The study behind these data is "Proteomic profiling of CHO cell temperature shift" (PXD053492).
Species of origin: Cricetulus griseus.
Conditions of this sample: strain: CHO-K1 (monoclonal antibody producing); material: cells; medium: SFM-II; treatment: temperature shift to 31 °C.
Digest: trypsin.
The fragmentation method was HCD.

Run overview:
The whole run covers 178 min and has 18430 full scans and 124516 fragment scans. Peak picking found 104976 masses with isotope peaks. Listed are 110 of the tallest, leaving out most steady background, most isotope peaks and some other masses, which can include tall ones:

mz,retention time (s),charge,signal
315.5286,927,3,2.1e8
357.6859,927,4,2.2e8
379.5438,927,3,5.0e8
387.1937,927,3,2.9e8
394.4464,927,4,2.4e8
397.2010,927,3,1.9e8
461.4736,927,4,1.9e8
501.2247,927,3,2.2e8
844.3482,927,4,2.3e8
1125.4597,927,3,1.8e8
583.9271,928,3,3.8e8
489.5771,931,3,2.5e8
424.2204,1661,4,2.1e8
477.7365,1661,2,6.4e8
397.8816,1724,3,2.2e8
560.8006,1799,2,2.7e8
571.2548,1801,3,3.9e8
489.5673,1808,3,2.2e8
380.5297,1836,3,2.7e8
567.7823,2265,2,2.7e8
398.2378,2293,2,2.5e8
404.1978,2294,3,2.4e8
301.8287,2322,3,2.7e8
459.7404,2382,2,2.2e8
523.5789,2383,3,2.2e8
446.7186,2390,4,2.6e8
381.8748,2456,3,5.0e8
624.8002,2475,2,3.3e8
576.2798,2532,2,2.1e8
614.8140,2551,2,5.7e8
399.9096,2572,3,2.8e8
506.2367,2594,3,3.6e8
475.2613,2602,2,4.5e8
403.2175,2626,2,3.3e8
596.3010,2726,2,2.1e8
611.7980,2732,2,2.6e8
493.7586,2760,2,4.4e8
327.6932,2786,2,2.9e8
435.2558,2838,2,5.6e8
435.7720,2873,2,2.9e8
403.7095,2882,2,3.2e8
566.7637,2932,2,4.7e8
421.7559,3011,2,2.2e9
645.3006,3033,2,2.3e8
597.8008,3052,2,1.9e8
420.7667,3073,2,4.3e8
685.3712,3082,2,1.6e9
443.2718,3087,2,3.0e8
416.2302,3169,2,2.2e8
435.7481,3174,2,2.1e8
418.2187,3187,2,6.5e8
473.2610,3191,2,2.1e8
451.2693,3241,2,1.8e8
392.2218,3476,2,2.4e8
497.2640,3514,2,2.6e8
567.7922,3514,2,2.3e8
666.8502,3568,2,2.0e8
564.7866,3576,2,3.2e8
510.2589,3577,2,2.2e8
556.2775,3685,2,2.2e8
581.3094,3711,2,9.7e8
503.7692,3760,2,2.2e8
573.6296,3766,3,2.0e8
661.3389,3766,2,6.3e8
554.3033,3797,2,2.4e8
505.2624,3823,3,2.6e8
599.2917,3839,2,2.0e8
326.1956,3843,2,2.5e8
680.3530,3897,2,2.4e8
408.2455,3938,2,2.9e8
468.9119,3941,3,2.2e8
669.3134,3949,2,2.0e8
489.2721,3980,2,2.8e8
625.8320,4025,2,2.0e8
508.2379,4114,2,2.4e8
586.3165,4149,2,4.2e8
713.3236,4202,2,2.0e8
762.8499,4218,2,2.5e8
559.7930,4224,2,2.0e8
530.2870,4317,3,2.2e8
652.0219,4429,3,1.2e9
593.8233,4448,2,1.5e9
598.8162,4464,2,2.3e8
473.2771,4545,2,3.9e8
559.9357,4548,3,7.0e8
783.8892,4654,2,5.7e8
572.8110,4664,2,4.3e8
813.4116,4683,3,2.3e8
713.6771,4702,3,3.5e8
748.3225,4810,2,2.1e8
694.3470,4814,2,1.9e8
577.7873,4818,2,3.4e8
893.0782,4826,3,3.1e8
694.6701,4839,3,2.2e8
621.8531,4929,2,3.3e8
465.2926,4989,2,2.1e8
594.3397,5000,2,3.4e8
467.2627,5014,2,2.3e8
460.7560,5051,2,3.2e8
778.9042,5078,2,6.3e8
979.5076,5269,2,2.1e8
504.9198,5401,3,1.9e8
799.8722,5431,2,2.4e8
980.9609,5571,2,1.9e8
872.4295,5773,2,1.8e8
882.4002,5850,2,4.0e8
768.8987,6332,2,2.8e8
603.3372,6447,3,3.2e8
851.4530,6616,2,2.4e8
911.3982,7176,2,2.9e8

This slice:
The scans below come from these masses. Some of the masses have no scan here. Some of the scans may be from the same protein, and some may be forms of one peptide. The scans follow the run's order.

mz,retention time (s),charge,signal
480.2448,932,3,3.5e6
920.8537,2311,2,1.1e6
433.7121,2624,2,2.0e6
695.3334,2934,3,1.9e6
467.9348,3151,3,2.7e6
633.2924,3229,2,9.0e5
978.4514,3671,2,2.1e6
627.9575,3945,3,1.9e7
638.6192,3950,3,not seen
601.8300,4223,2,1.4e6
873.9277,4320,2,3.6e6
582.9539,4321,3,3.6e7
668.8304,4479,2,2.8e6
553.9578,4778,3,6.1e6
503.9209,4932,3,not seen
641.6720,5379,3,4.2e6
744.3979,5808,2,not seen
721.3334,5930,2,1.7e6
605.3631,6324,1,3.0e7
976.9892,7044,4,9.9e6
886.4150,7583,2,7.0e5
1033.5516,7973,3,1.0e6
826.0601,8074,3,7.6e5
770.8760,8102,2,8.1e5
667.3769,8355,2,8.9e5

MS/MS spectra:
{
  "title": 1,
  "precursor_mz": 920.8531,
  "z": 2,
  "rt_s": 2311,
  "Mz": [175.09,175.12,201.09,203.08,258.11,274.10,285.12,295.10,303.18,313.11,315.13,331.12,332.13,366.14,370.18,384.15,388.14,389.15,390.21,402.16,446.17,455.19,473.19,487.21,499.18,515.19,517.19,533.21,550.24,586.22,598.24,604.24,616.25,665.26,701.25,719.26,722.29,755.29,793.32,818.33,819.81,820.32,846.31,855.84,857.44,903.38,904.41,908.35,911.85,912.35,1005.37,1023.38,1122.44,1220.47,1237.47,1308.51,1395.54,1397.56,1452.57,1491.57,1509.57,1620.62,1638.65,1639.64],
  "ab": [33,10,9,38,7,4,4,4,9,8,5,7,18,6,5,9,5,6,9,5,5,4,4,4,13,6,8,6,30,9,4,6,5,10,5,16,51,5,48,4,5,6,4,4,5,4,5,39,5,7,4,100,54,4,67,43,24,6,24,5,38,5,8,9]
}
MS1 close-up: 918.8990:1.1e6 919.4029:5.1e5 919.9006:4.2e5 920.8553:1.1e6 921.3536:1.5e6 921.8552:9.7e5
Peaks accounted for: 175.12: y1, 303.18: y3, 390.21: y4, 550.24: y5, 665.26: y6, 722.29: y7, 793.32: y8, 908.35: y9, 1023.38: y10, 1122.44: y11, 1237.47: y12, 1308.51: y13, 1395.54: y14, 1452.57: y15, 1509.57: y16, 755.29: y16++, 819.81: y17++, 203.08: b2, 332.13: b3, 389.15: b4, 446.17: b5, 533.21: b6, 604.24: b7, 719.26: b8, 818.33: b9, 1005.37: y10-H2O, 1491.57: y16-H2O, 1620.62: y17-H2O, 515.19: b6-H2O, 586.22: b7-H2O, 175.09: a2, 911.85: p-H2O++, 912.35: p-NH3++, 201.09: int AE, 258.11: int AEG, 274.10: int SAD, 315.13: int AEGG, 331.12: int EGGS
ID: MAEGGSADVDDAGDC(cam)SGAR
Certainty: 99%

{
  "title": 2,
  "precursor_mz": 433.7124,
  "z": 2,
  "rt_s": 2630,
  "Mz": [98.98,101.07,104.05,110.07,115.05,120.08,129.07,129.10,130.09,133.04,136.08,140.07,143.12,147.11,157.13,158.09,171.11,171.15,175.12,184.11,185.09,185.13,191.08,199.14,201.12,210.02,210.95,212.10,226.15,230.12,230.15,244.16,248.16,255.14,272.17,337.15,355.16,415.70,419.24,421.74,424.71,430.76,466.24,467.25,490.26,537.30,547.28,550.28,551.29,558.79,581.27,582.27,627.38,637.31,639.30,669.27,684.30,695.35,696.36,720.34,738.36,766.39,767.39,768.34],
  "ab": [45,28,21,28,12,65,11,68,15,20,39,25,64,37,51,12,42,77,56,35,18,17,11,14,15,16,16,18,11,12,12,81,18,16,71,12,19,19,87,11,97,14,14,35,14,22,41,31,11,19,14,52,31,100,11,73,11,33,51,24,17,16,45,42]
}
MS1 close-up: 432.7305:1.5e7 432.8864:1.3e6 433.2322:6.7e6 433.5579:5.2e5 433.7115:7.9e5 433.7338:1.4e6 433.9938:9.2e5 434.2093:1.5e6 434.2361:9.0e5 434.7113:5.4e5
Peaks accounted for: 175.12: y1, 272.17: y2, 419.24: y3, 550.28: y4, 637.31: y5, 738.36: y6, 158.09: y1-NH3, 255.14: y2-NH3, 212.10: b2-H2O, 101.07: a1, 424.71: p-H2O++, 104.05: imm(M), 120.08: imm(F)
ID: QTSMFPR
Certainty: 99%

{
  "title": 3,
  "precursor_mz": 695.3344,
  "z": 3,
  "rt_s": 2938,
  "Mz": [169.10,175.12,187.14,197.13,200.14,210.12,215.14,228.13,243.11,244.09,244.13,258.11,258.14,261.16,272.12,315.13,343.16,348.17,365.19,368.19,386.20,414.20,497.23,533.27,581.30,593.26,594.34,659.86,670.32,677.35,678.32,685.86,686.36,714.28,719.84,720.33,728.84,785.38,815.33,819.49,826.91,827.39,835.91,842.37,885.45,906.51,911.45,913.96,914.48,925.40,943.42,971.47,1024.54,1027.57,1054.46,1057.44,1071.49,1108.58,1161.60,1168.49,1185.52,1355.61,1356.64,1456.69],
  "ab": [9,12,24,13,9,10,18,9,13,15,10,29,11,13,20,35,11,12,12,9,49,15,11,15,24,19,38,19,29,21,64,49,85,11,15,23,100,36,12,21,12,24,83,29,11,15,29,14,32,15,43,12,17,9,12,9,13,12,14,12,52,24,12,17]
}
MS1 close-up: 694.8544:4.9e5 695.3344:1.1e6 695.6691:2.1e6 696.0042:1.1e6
Peaks accounted for: 261.16: y2, 533.27: y5, 670.32: y6, 842.37: y8, 943.42: y9, 1071.49: y10, 1185.52: y11, 593.26: y11++, 1355.61: y13, 678.32: y13++, 1456.69: y14, 728.84: y14++, 785.38: y15++, 835.91: y16++, 885.45: y17++, 913.96: y18++, 971.47: y19++, 258.11: b3, 315.13: b4, 414.20: b5, 244.13: y2-NH3, 925.40: y9-H2O, 1054.46: y10-NH3, 1168.49: y11-NH3, 719.84: y14-H2O++, 720.33: y14-NH3++, 826.91: y16-H2O++, 827.39: y16-NH3++, 497.23: b6-H2O, 386.20: a5, 187.14: int TL-CO, 197.13: int TL-H2O, 200.14: int IN-CO, 215.14: int TL, 228.13: int IN, 243.11: int NQ, 244.09: int ADG, 258.14: int GVT, 272.12: int DGV, 343.16: int ADGV
ID: AADGVTLTGINQTGDHSGQNK
Certainty: 99%

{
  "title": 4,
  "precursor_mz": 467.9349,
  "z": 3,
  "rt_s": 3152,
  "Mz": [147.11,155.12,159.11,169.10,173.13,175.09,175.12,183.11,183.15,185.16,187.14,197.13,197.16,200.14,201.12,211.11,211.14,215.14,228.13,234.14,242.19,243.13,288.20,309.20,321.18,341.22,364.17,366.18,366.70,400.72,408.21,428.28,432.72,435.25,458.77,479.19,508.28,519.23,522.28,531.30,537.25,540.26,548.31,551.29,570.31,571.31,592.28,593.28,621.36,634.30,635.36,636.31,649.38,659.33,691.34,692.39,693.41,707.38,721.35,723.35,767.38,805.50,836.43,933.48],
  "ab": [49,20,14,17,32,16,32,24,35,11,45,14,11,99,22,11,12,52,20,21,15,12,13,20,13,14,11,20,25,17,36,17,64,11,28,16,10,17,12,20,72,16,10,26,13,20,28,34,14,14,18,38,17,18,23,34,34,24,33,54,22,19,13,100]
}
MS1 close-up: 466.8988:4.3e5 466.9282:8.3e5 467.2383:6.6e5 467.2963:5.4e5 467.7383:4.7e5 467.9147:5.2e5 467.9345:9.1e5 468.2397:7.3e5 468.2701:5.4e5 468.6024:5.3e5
Peaks accounted for: 147.11: y1, 234.14: y2, 321.18: y3, 408.21: y4, 537.25: y5, 636.31: y6, 723.35: y7, 836.43: y8, 933.48: y9, 531.30: y10++, 228.13: b2, 341.22: b3, 522.28: y10-H2O++, 211.11: b2-NH3, 200.14: a2
ID: NLLKPISVESSSK
Certainty: 99%

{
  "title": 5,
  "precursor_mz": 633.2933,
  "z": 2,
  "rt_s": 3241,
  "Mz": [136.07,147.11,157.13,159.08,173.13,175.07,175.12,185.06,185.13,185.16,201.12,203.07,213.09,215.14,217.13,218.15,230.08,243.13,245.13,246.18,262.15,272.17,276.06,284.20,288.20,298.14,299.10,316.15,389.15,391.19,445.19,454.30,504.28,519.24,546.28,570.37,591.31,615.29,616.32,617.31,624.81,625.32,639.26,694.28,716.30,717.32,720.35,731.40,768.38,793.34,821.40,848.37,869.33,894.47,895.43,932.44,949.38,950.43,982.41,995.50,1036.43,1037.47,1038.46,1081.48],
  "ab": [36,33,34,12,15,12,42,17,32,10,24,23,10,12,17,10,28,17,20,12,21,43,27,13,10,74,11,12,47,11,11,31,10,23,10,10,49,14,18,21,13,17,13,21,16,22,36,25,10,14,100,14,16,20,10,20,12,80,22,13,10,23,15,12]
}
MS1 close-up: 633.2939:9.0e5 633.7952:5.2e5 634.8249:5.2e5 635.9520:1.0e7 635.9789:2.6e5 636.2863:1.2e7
Peaks accounted for: 175.12: y1, 262.15: y2, 391.19: y3, 504.28: y4, 591.31: y5, 720.35: y6, 821.40: y7, 950.43: y8, 203.07: b2, 316.15: b3, 445.19: b4, 245.13: y2-NH3, 932.44: y8-H2O, 185.06: b2-H2O, 298.14: b3-H2O, 175.07: a2
ID: DSLETESLESR
Certainty: 99%

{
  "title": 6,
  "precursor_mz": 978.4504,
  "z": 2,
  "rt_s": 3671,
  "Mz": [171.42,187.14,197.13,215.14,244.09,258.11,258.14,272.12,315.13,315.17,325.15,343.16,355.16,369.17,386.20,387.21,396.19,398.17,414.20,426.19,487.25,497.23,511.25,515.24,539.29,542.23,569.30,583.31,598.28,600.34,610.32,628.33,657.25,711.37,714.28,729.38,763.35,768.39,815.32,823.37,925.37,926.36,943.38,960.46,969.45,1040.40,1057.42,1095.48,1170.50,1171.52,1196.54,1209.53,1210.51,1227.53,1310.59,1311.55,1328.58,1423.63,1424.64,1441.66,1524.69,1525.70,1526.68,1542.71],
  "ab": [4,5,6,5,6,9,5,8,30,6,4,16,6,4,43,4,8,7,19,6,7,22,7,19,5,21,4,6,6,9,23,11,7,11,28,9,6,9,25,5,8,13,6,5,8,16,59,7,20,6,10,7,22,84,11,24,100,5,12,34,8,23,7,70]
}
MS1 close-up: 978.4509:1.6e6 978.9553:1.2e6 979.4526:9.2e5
Compared with scan 3, this peptide measures about 128.10 Da lighter. Recurring here: that scan's b3, b4 and b5. Moved by the same mass: that scan's y6 to 542.23 (y5 here), y8 to 714.28 (y7 here), y9 to 815.32 (y8 here), y10 to 943.38 (y9 here), y11 to 1057.42 (y10 here).
Peaks accounted for: 542.23: y5, 657.25: y6, 714.28: y7, 815.32: y8, 943.38: y9, 1057.42: y10, 1170.50: y11, 1227.53: y12, 1328.58: y13, 1441.66: y14, 1542.71: y15, 258.11: b3, 315.13: b4, 414.20: b5, 515.24: b6, 628.33: b7, 729.38: b8, 244.09: y2-NH3, 925.37: y9-H2O, 926.36: y9-NH3, 1040.40: y10-NH3, 1209.53: y12-H2O, 1210.51: y12-NH3, 1311.55: y13-NH3, 1424.64: y14-NH3, 1524.69: y15-H2O, 1525.70: y15-NH3, 763.35: y15-NH3++, 396.19: b5-H2O, 497.23: b6-H2O, 610.32: b7-H2O, 711.37: b8-H2O, 768.39: b9-H2O, 386.20: a5, 969.45: p-H2O++, 187.14: int TL-CO, 197.13: int TL-H2O, 215.14: int TL, 258.14: int GVT, 272.12: int DGV, 343.16: int ADGV
ID: AADGVTLTGINQTGDHSGQN
Certainty: 99%

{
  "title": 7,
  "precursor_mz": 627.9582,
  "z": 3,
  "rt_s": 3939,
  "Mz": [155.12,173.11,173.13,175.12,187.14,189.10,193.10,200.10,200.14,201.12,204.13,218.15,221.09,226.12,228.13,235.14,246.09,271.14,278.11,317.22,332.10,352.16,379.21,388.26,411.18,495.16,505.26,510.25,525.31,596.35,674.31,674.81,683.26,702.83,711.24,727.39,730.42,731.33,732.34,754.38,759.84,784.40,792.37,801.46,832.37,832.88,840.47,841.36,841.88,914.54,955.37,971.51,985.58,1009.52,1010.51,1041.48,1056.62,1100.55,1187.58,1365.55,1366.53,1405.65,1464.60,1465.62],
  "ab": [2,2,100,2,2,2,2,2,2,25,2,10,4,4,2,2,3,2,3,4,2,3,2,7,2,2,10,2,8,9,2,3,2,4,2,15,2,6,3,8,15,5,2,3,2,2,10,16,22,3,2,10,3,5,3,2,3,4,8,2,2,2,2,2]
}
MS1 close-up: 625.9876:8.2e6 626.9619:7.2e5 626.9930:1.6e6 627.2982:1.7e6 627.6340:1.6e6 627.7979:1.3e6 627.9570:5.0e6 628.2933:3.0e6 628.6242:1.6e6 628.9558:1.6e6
Peaks accounted for: 218.15: y2, 317.22: y3, 388.26: y4, 525.31: y5, 596.35: y6, 727.39: y7, 840.47: y8, 971.51: y9, 1100.55: y10, 1187.58: y11, 674.31: y12++, 702.83: y13++, 731.33: y14++, 759.84: y15++, 201.12: b2, 832.88: b16++, 200.14: y2-H2O, 832.37: y16-H2O++, 173.13: a2, 193.10: int YG-CO, 221.09: int YG, 278.11: int YGG, 332.10: int GGGC(cam), 379.21: int AHAV, 411.18: int MAHA, 674.81: y12++ M+1
ID: TVYGGGC(cam)SEMLMAHAVAK
Certainty: 99%

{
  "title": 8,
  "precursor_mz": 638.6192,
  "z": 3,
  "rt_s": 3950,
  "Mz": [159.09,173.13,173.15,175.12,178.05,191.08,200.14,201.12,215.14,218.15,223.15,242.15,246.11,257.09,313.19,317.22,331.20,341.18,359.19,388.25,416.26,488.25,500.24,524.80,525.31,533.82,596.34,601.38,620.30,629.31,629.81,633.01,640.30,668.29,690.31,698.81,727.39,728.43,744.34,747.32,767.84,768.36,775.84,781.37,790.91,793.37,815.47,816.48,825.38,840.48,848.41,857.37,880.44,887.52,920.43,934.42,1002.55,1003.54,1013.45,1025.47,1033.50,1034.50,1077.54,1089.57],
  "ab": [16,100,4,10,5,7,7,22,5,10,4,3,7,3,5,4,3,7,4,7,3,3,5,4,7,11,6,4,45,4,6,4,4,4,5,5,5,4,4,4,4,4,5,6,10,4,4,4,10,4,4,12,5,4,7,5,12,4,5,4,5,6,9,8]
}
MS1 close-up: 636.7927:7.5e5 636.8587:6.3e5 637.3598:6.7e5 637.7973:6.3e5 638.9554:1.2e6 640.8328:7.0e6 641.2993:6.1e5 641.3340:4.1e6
Compared with scan 7, this peptide measures about 31.98 Da heavier. Shared peaks include scan 7's b2, y2, y3, y4, y5 and y6. Shifted by that mass, divided by the ion's charge: scan 7's y12++ to 690.31, y14++ to 747.32, y15++ to 775.84.
Peaks accounted for: 218.15: y2, 317.22: y3, 388.25: y4, 525.31: y5, 596.34: y6, 690.31: y12++, 747.32: y14++, 775.84: y15++, 857.37: y16++, 201.12: b2, 200.14: y2-H2O, 173.13: a2, 242.15: int AVA
ID: TVYGGGC(cam)SEM(ox)LM(ox)AHAVAK
Certainty: 99%

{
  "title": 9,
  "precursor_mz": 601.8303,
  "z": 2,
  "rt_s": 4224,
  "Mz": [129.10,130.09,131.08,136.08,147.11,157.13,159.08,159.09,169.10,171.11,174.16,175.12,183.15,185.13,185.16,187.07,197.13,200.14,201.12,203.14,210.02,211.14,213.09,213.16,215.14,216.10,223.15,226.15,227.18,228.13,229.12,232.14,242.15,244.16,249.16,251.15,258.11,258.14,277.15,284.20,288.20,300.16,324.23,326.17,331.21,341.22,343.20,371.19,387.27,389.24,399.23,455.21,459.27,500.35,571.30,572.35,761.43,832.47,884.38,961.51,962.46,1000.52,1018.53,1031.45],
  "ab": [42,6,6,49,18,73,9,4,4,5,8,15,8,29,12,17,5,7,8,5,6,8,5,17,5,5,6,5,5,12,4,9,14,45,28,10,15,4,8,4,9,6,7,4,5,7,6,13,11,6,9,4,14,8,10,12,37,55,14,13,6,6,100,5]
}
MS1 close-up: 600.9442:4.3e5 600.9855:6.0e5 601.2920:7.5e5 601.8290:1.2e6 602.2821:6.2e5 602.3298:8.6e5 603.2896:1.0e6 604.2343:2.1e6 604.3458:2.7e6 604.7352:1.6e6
Peaks accounted for: 175.12: y1, 288.20: y2, 387.27: y3, 500.35: y4, 761.43: y6, 832.47: y7, 961.51: y8, 1018.53: y9, 185.13: b2, 242.15: b3, 371.19: b4, 1000.52: y9-H2O, 157.13: a2, 343.20: a4, 159.08: int GE-CO, 171.11: int LG, 185.16: int IV-CO, 187.07: int GE, 197.13: int TI-H2O, 213.16: int IV, 215.14: int TI, 258.11: int GEA, 300.16: int LGE
ID: ALGEAC(cam)TIVLR
Certainty: 99%

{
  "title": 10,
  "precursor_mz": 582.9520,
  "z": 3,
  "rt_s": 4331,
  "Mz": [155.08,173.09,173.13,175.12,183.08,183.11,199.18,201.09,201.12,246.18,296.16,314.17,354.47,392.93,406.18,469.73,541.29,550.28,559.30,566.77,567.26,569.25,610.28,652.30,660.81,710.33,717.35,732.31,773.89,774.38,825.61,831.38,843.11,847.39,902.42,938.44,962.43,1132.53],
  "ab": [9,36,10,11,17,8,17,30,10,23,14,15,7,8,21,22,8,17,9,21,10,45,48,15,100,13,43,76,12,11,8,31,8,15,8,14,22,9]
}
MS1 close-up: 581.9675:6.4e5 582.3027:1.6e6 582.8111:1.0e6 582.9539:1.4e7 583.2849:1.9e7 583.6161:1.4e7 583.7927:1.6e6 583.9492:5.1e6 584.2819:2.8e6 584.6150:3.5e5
Peaks accounted for: 246.18: y2, 710.33: y6, 847.39: y7, 962.43: y8, 1132.53: y10, 566.77: y10++, 610.28: y11++, 660.81: y12++, 717.35: y13++, 773.89: y14++, 201.09: b2, 314.17: b3, 652.30: y12-NH3++, 183.08: b2-H2O, 296.16: b3-H2O, 173.09: a2
ID: EALLTSAVDHGYDEVK
Certainty: 99%

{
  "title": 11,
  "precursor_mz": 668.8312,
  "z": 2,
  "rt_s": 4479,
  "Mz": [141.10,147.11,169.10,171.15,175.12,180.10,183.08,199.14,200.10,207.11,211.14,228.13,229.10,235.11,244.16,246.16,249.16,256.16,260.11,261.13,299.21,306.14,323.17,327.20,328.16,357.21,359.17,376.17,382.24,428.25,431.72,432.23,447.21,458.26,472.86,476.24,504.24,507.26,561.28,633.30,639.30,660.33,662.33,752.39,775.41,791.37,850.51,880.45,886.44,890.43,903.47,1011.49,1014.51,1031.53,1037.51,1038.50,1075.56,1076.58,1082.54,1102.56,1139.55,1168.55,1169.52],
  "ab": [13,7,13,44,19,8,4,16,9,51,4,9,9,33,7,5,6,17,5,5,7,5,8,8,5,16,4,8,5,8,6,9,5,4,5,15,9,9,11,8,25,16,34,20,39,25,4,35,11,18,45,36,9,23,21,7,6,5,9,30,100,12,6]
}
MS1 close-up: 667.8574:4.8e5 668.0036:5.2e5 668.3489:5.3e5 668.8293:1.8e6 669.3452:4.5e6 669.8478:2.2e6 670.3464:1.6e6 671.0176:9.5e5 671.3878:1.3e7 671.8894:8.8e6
Peaks accounted for: 175.12: y1, 246.16: y2, 432.23: y3, 561.28: y4, 662.33: y5, 775.41: y6, 903.47: y7, 1031.53: y8, 1102.56: y9, 235.11: b2, 306.14: b3, 886.44: y7-NH3, 1014.51: y8-NH3, 507.26: y8-H2O++, 207.11: a2, 660.33: p-NH3++, 328.16: int AQQ
ID: AYAQQLTEWAR
Certainty: 99%
Probable second peptide in the scan: VVGAMQLYSVDR (2+), giving 199.14: b2, 256.16: b3, 327.20: b4, 476.24: y4, 880.45: y7, 1011.49: y8, 1139.55: y10

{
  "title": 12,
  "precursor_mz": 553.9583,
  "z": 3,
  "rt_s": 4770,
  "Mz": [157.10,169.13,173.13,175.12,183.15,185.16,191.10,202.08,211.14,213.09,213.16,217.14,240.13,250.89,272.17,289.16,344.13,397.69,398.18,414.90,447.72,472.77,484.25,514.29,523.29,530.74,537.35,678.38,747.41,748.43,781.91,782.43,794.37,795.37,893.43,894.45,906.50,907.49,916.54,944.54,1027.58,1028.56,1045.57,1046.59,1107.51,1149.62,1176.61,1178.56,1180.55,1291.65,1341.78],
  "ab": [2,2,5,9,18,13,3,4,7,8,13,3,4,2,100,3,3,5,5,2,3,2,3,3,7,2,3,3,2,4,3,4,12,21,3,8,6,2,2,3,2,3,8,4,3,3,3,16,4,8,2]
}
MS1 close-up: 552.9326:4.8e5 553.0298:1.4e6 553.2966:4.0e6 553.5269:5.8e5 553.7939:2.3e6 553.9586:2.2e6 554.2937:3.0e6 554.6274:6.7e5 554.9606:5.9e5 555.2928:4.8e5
Peaks accounted for: 175.12: y1, 272.17: y2, 484.25: y4, 781.91: y13++, 211.14: b2, 537.35: b5, 944.54: b8, 472.77: b8++, 1045.57: b9, 523.29: b9++, 1176.61: b10, 1027.58: b9-H2O, 1028.56: b9-NH3, 514.29: b9-H2O++, 183.15: a2, 916.54: a8, 213.09: int PD, 344.13: int MPD
ID: PLAVRPFYTMPDPR
Certainty: 99%

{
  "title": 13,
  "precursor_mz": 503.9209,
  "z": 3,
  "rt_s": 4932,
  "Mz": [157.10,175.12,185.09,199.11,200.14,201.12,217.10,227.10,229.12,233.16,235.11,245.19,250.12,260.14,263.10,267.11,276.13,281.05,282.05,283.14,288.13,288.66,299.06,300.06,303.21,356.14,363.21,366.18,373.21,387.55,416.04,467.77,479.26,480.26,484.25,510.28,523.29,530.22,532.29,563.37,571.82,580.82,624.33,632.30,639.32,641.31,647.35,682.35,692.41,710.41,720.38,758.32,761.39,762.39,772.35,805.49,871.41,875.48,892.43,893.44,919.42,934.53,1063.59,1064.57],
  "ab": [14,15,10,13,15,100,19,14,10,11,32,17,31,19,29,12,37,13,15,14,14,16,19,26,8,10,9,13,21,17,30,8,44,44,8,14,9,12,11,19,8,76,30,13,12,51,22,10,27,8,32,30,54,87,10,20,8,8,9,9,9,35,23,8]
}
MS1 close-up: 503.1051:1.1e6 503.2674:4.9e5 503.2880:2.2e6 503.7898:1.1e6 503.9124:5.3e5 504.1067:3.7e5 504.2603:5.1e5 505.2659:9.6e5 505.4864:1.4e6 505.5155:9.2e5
Peaks accounted for: 175.12: y1, 303.21: y2, 563.37: y4, 692.41: y5, 805.49: y6, 934.53: y7, 467.77: y7++, 1063.59: y8, 532.29: y8++, 580.82: y9++, 387.55: y9+++, 624.33: y10++, 263.10: b2, 200.14: y3-NH3++, 523.29: y8-H2O++, 571.82: y9-H2O++, 235.11: a2, 356.14: int PEE
ID: FDSPEELEFLKR
Certainty: 99%

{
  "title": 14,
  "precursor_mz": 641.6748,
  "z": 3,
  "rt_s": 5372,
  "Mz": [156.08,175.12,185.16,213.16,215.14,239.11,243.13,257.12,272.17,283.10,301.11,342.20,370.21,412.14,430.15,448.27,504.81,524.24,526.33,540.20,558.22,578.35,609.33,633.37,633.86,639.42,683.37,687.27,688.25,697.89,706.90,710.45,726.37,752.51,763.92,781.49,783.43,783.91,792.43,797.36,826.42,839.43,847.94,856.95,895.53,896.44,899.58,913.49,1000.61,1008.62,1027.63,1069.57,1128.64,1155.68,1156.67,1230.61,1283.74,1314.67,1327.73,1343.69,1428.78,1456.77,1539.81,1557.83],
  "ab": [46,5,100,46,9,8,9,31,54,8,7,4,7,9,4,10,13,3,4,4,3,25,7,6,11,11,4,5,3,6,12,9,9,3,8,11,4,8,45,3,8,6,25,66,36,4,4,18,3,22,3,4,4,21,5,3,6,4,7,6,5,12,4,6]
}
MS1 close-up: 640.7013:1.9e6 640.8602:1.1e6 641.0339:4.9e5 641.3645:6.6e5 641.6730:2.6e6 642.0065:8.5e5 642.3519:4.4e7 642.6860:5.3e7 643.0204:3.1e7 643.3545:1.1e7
Peaks accounted for: 175.12: y1, 272.17: y2, 524.24: b5, 797.36: b7, 826.42: b15++
ID: SLHDALC(cam)VLAQTVKDPR
Certainty: 90%

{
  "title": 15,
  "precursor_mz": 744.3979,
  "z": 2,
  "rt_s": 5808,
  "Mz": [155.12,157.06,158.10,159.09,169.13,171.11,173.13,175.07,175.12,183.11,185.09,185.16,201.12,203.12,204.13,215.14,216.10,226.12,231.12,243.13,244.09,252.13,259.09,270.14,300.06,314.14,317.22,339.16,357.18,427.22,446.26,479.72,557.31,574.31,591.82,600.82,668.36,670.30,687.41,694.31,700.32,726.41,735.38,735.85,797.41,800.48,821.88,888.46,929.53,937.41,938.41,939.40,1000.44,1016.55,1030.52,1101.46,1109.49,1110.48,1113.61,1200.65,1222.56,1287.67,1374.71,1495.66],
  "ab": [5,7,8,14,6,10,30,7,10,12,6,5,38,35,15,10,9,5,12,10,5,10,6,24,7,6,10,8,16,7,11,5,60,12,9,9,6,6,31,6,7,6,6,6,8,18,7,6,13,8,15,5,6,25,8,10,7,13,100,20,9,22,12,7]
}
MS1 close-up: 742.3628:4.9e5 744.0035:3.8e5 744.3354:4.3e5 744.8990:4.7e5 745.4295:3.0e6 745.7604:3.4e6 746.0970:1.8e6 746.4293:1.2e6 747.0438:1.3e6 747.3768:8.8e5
Peaks accounted for: 204.13: y2, 317.22: y3, 446.26: y4, 574.31: y5, 687.41: y6, 800.48: y7, 929.53: y8, 1016.55: y9, 1113.61: y10, 557.31: y10++, 1200.65: y11, 600.82: y11++, 1287.67: y12, 1374.71: y13, 201.12: b2, 591.82: y11-H2O++, 183.11: b2-H2O, 270.14: b3-H2O, 357.18: b4-H2O, 670.30: b7-H2O, 173.13: a2, 157.06: int SS-H2O, 171.11: int LG, 175.07: int SS, 185.09: int SP, 215.14: int EI-CO, 243.13: int EI, 314.14: int PSE, 427.22: int PSEI, 668.36: int PSEILQ
ID: LSSSPSEILQELGK
Certainty: 99%

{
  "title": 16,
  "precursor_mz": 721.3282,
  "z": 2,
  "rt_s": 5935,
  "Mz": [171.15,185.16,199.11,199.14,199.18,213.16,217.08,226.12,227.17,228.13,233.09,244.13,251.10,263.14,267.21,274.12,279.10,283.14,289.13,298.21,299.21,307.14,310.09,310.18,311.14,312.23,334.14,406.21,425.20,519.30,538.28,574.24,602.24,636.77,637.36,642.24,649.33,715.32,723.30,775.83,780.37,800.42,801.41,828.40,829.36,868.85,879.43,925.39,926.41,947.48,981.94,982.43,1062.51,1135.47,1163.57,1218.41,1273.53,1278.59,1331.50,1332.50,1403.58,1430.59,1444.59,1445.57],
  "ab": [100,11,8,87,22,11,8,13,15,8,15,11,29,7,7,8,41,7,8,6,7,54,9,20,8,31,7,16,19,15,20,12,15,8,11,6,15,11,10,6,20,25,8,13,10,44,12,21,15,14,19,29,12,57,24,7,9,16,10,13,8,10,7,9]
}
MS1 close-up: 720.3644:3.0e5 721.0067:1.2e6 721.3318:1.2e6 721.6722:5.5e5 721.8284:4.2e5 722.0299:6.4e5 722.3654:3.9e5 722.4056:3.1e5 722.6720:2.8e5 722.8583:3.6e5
Peaks accounted for: 310.18: y2, 425.20: y3, 538.28: y4, 637.36: y5, 800.42: y6, 947.48: y7, 1062.51: y8, 1163.57: y9, 1278.59: y10, 279.10: b2, 642.24: b5, 251.10: a2
ID: YDTDFYVLDKY
Certainty: 99%

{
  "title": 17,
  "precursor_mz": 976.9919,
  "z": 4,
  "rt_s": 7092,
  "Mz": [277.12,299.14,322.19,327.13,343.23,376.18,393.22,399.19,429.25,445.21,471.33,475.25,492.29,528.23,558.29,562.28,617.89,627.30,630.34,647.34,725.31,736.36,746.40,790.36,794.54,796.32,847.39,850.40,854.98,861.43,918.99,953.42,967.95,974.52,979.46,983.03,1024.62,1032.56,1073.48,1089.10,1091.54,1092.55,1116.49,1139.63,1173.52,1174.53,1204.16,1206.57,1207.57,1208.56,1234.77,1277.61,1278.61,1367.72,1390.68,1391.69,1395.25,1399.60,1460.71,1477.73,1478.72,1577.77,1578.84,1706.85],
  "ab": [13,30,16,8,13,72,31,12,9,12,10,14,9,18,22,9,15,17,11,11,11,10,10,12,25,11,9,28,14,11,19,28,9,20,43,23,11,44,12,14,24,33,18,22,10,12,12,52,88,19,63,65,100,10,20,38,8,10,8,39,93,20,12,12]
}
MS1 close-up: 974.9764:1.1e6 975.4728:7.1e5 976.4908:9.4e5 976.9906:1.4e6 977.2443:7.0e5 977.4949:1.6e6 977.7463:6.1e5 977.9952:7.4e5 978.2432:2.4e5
Peaks accounted for: 343.23: y3, 471.33: y4, 794.54: y7, 1024.62: y9, 1234.77: y11, 617.89: y11++, 918.99: y16++, 983.03: y17++, 1032.56: y18++, 1089.10: y19++, 1139.63: y20++, 1204.16: y21++, 1395.25: y25++, 327.13: b2, 725.31: b6, 953.42: b8, 1116.49: b9, 1173.52: b10, 1399.60: b12, 974.52: y17-NH3++, 299.14: a2, 399.19: int PTAE, 528.23: int PTAEE, 627.30: int PTAEEV, 1174.53: b10 M+1
ID: YYPTAEEVYGPEVETIVQEEDTQPLTEPIIKPVK
Certainty: 99%
Probable second peptide in the scan: VFEVSLADLQNDEVAFR (2+), giving 322.19: y2, 376.18: b3, 393.22: y3, 475.25: b4, 492.29: y4, 562.28: b5, 736.36: y6, 850.40: y7, 861.43: b8, 1091.54: y9, 1206.57: y10, 1277.61: y11, 1477.73: y13

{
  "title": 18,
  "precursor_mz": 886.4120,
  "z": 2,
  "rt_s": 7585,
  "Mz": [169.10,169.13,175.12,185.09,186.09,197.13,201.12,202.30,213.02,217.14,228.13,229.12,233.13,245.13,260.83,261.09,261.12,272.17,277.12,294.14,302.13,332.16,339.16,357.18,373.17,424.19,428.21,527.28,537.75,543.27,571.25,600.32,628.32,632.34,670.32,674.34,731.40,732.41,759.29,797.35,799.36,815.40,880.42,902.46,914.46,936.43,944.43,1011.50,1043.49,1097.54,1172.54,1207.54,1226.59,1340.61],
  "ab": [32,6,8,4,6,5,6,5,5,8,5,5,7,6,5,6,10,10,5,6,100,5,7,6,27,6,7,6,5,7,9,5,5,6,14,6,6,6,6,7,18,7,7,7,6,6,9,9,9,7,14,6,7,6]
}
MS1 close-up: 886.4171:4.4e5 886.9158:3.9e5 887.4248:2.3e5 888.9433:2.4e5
Peaks accounted for: 302.13: y3, 373.17: y4, 245.13: b2, 797.35: b6, 944.43: b7, 1043.49: b8, 1172.54: b9, 217.14: a2, 339.16: int EVQ-H2O, 357.18: int EVQ, 424.19: int PYY, 428.21: int EVQA, 670.32: int PYYFV, 799.36: int PYYFVE
ID: LMEPYYFVEVQAPAD
Certainty: 99%

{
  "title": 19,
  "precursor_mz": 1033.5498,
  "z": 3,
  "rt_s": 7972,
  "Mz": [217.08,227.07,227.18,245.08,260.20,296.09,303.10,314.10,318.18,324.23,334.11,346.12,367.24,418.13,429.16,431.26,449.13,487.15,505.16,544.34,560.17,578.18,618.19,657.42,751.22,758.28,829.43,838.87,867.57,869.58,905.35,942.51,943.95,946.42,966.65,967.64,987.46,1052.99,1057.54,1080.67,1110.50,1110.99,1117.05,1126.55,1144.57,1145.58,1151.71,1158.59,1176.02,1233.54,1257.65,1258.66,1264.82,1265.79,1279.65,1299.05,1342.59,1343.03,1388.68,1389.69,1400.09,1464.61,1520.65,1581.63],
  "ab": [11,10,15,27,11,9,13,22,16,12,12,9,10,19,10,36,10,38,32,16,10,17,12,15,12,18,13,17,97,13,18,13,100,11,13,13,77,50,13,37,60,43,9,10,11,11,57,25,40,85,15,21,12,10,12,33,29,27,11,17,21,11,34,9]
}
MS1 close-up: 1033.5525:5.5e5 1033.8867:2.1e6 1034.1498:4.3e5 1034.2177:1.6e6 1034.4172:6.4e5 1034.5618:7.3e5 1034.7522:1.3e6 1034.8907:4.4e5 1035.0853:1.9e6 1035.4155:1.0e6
Peaks accounted for: 318.18: y3, 431.26: y4, 544.34: y5, 657.42: y6, 867.57: y8, 966.65: y9, 1080.67: y10, 1151.71: y11, 1264.82: y12, 227.18: b2, 829.43: b7, 942.51: b8, 1057.54: b9, 1144.57: b10, 1257.65: b11, 1388.68: b12, 1126.55: b10-H2O, 324.23: int PIL, 346.12: int TDE, 1145.58: b10 M+1, 1258.66: b11 M+1, 1389.69: b12 M+1
ID: LLESKEELDSLMTDETIANVPILILGNK
Certainty: 99%

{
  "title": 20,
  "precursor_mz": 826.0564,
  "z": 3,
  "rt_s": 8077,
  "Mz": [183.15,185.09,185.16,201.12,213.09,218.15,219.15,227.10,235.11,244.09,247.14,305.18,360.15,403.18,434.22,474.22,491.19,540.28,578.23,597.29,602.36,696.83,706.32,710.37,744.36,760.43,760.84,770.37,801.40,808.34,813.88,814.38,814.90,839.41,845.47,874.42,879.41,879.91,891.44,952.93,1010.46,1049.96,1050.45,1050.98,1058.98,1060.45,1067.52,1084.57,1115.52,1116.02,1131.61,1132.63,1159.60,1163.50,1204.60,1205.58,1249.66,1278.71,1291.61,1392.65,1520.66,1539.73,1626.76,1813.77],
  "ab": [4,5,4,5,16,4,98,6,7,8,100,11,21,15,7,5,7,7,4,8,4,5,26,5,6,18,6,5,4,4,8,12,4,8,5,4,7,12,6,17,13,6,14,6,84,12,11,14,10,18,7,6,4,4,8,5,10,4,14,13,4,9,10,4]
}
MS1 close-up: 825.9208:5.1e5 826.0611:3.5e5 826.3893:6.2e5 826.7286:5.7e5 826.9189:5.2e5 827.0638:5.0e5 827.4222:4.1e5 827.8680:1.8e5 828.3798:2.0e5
Peaks accounted for: 218.15: y2, 305.18: y3, 434.22: y4, 597.29: y5, 710.37: y6, 839.41: y7, 1067.52: y9, 1204.60: y10, 1291.61: y11, 1392.65: y12, 696.83: y12++, 1539.73: y13, 770.37: y13++, 1626.76: y14, 813.88: y14++, 879.41: y15++, 952.93: y16++, 1010.46: y17++, 1058.98: y18++, 706.32: y18+++, 1115.52: y19++, 247.14: b2, 201.12: y2-NH3, 1049.96: y18-H2O++, 219.15: a2, 185.09: int PD-CO, 213.09: int PD, 235.11: int SF, 360.15: int PDF, 491.19: int PDFM, 578.23: int PDFMS, 879.91: y15++ M+1, 1116.02: y19++ M+1
ID: FVIPDFMSFTSHIDELYESAK
Certainty: 99%

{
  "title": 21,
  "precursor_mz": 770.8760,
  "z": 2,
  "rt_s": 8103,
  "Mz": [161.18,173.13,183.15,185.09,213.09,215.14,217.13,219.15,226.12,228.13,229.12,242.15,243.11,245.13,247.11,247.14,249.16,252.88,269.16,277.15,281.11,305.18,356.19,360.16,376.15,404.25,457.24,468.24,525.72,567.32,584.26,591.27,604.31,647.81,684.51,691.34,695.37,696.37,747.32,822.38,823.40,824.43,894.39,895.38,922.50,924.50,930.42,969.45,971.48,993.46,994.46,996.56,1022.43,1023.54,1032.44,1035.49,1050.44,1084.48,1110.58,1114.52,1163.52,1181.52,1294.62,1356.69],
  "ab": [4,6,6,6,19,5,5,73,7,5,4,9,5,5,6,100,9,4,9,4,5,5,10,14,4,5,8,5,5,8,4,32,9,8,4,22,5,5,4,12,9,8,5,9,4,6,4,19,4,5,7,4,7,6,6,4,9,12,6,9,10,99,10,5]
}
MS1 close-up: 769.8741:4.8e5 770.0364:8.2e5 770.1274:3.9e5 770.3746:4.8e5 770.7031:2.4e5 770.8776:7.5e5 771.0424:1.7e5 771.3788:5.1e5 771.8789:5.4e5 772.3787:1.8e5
Against scan 20, this peptide measures about 935.41 Da lighter. The peaks in common include that scan's b2. Shifted by that mass, divided by the ion's charge: scan 20's y12 to 457.24 (y4 here), y13 to 604.31 (y5 here), y14 to 691.34 (y6 here), y18++ to 591.27 (y10++ here), y19++ to 647.81 (y11++ here).
Peaks accounted for: 269.16: y2, 356.19: y3, 457.24: y4, 604.31: y5, 691.34: y6, 822.38: y7, 969.45: y8, 1084.48: y9, 1181.52: y10, 591.27: y10++, 1294.62: y11, 647.81: y11++, 247.14: b2, 1163.52: y10-H2O, 219.15: a2, 185.09: int PD-CO, 213.09: int PD, 360.16: int PDF
ID: FVIPDFMSFTSHI
Certainty: 99%

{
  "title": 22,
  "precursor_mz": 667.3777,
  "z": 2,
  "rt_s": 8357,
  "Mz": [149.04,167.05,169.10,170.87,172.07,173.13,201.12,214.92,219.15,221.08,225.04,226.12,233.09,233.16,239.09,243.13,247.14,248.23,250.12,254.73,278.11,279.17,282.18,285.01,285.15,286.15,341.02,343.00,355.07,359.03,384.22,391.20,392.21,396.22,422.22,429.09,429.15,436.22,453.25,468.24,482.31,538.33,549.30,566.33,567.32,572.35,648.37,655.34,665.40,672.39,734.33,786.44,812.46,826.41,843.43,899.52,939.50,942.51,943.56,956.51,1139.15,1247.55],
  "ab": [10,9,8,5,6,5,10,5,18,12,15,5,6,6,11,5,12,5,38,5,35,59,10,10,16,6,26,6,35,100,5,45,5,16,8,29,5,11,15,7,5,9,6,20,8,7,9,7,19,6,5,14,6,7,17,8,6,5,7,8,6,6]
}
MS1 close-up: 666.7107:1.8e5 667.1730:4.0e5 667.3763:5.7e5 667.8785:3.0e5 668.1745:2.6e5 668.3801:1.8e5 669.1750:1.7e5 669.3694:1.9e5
Peaks accounted for: 279.17: y2, 943.56: y9, 278.11: b2, 391.20: b3, 843.43: b8, 956.51: b9, 655.34: b6-NH3, 826.41: b8-NH3, 939.50: b9-NH3, 250.12: a2, 282.18: int LPA, 285.15: int ING, 384.22: int NGIV, 396.22: int PAIN, 453.25: int PAING, 566.33: int PAINGI
ID: NYLPAINGIVFL
Certainty: 80%

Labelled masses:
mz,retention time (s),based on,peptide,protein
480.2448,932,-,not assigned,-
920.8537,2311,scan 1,MAEGGSADVDDAGDC(cam)SGAR,Armcx3
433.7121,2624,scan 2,QTSMFPR,Dars1
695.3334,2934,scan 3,AADGVTLTGINQTGDHSGQNK,Pacsin2
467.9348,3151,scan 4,NLLKPISVESSSK,Cacybp
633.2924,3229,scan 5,DSLETESLESR,Rpp38
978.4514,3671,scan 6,AADGVTLTGINQTGDHSGQN,Pacsin2
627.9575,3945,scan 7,TVYGGGC(cam)SEMLMAHAVAK,Cct2
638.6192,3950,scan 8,TVYGGGC(cam)SEM(ox)LM(ox)AHAVAK,Cct2
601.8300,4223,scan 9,ALGEAC(cam)TIVLR,Cct2
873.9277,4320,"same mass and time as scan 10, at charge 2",EALLTSAVDHGYDEVK,Cct2
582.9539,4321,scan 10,EALLTSAVDHGYDEVK,Cct2
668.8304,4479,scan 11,AYAQQLTEWAR,Pacsin2
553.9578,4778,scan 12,PLAVRPFYTMPDPR,Dars1
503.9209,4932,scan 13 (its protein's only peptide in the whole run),FDSPEELEFLKR,C-type lectin domain family 2 member D11 (G3ID00) (rests on one peptide)
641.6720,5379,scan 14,SLHDALC(cam)VLAQTVKDPR,Cct2
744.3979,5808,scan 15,LSSSPSEILQELGK,glutaminase (A0A8C2M5K9)
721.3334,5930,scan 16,YDTDFYVLDKY,Dars1
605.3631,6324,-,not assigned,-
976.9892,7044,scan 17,YYPTAEEVYGPEVETIVQEEDTQPLTEPIIKPVK,Eftud2
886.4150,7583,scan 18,LMEPYYFVEVQAPAD,Eftud2
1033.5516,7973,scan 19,LLESKEELDSLMTDETIANVPILILGNK,SAR1B
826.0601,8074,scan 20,FVIPDFMSFTSHIDELYESAK,glutaminase (A0A8C2M5K9)
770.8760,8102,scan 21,FVIPDFMSFTSHI,glutaminase (A0A8C2M5K9)
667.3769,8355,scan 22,NYLPAINGIVFL (uncertain),"SAR1B, if the peptide is right"

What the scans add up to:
- Scans 2, 12 and 16: 3 peptides of Aspartate--tRNA ligase, cytoplasmic (Dars1, A0A8C2N5R4). These scans cover residues 384-408 and 488-494 of its 501 residues.
- Scans 3, 6 and 11: 3 peptides of Protein kinase C and casein kinase substrate in neurons 2 (Pacsin2, A0A8C2MPA4). These scans cover residues 54-64 and 320-340 of its 485 residues.
- Scans 7, 8, 9, 10 and 14: 4 peptides of T-complex protein 1 subunit beta (Cct2, G3HZ42). These scans cover residues 139-154, 366-376 and 389-423 of its 535 residues.
- Scans 15, 20 and 21: 3 peptides of glutaminase (A0A8C2M5K9). These scans cover residues 72-85 and 221-241 of its 671 residues.
- Scans 17 and 18: 2 peptides of 116 kDa U5 small nuclear ribonucleoprotein component (Eftud2, G3HLL4). These scans cover residues 65-98 and 827-841 of its 972 residues.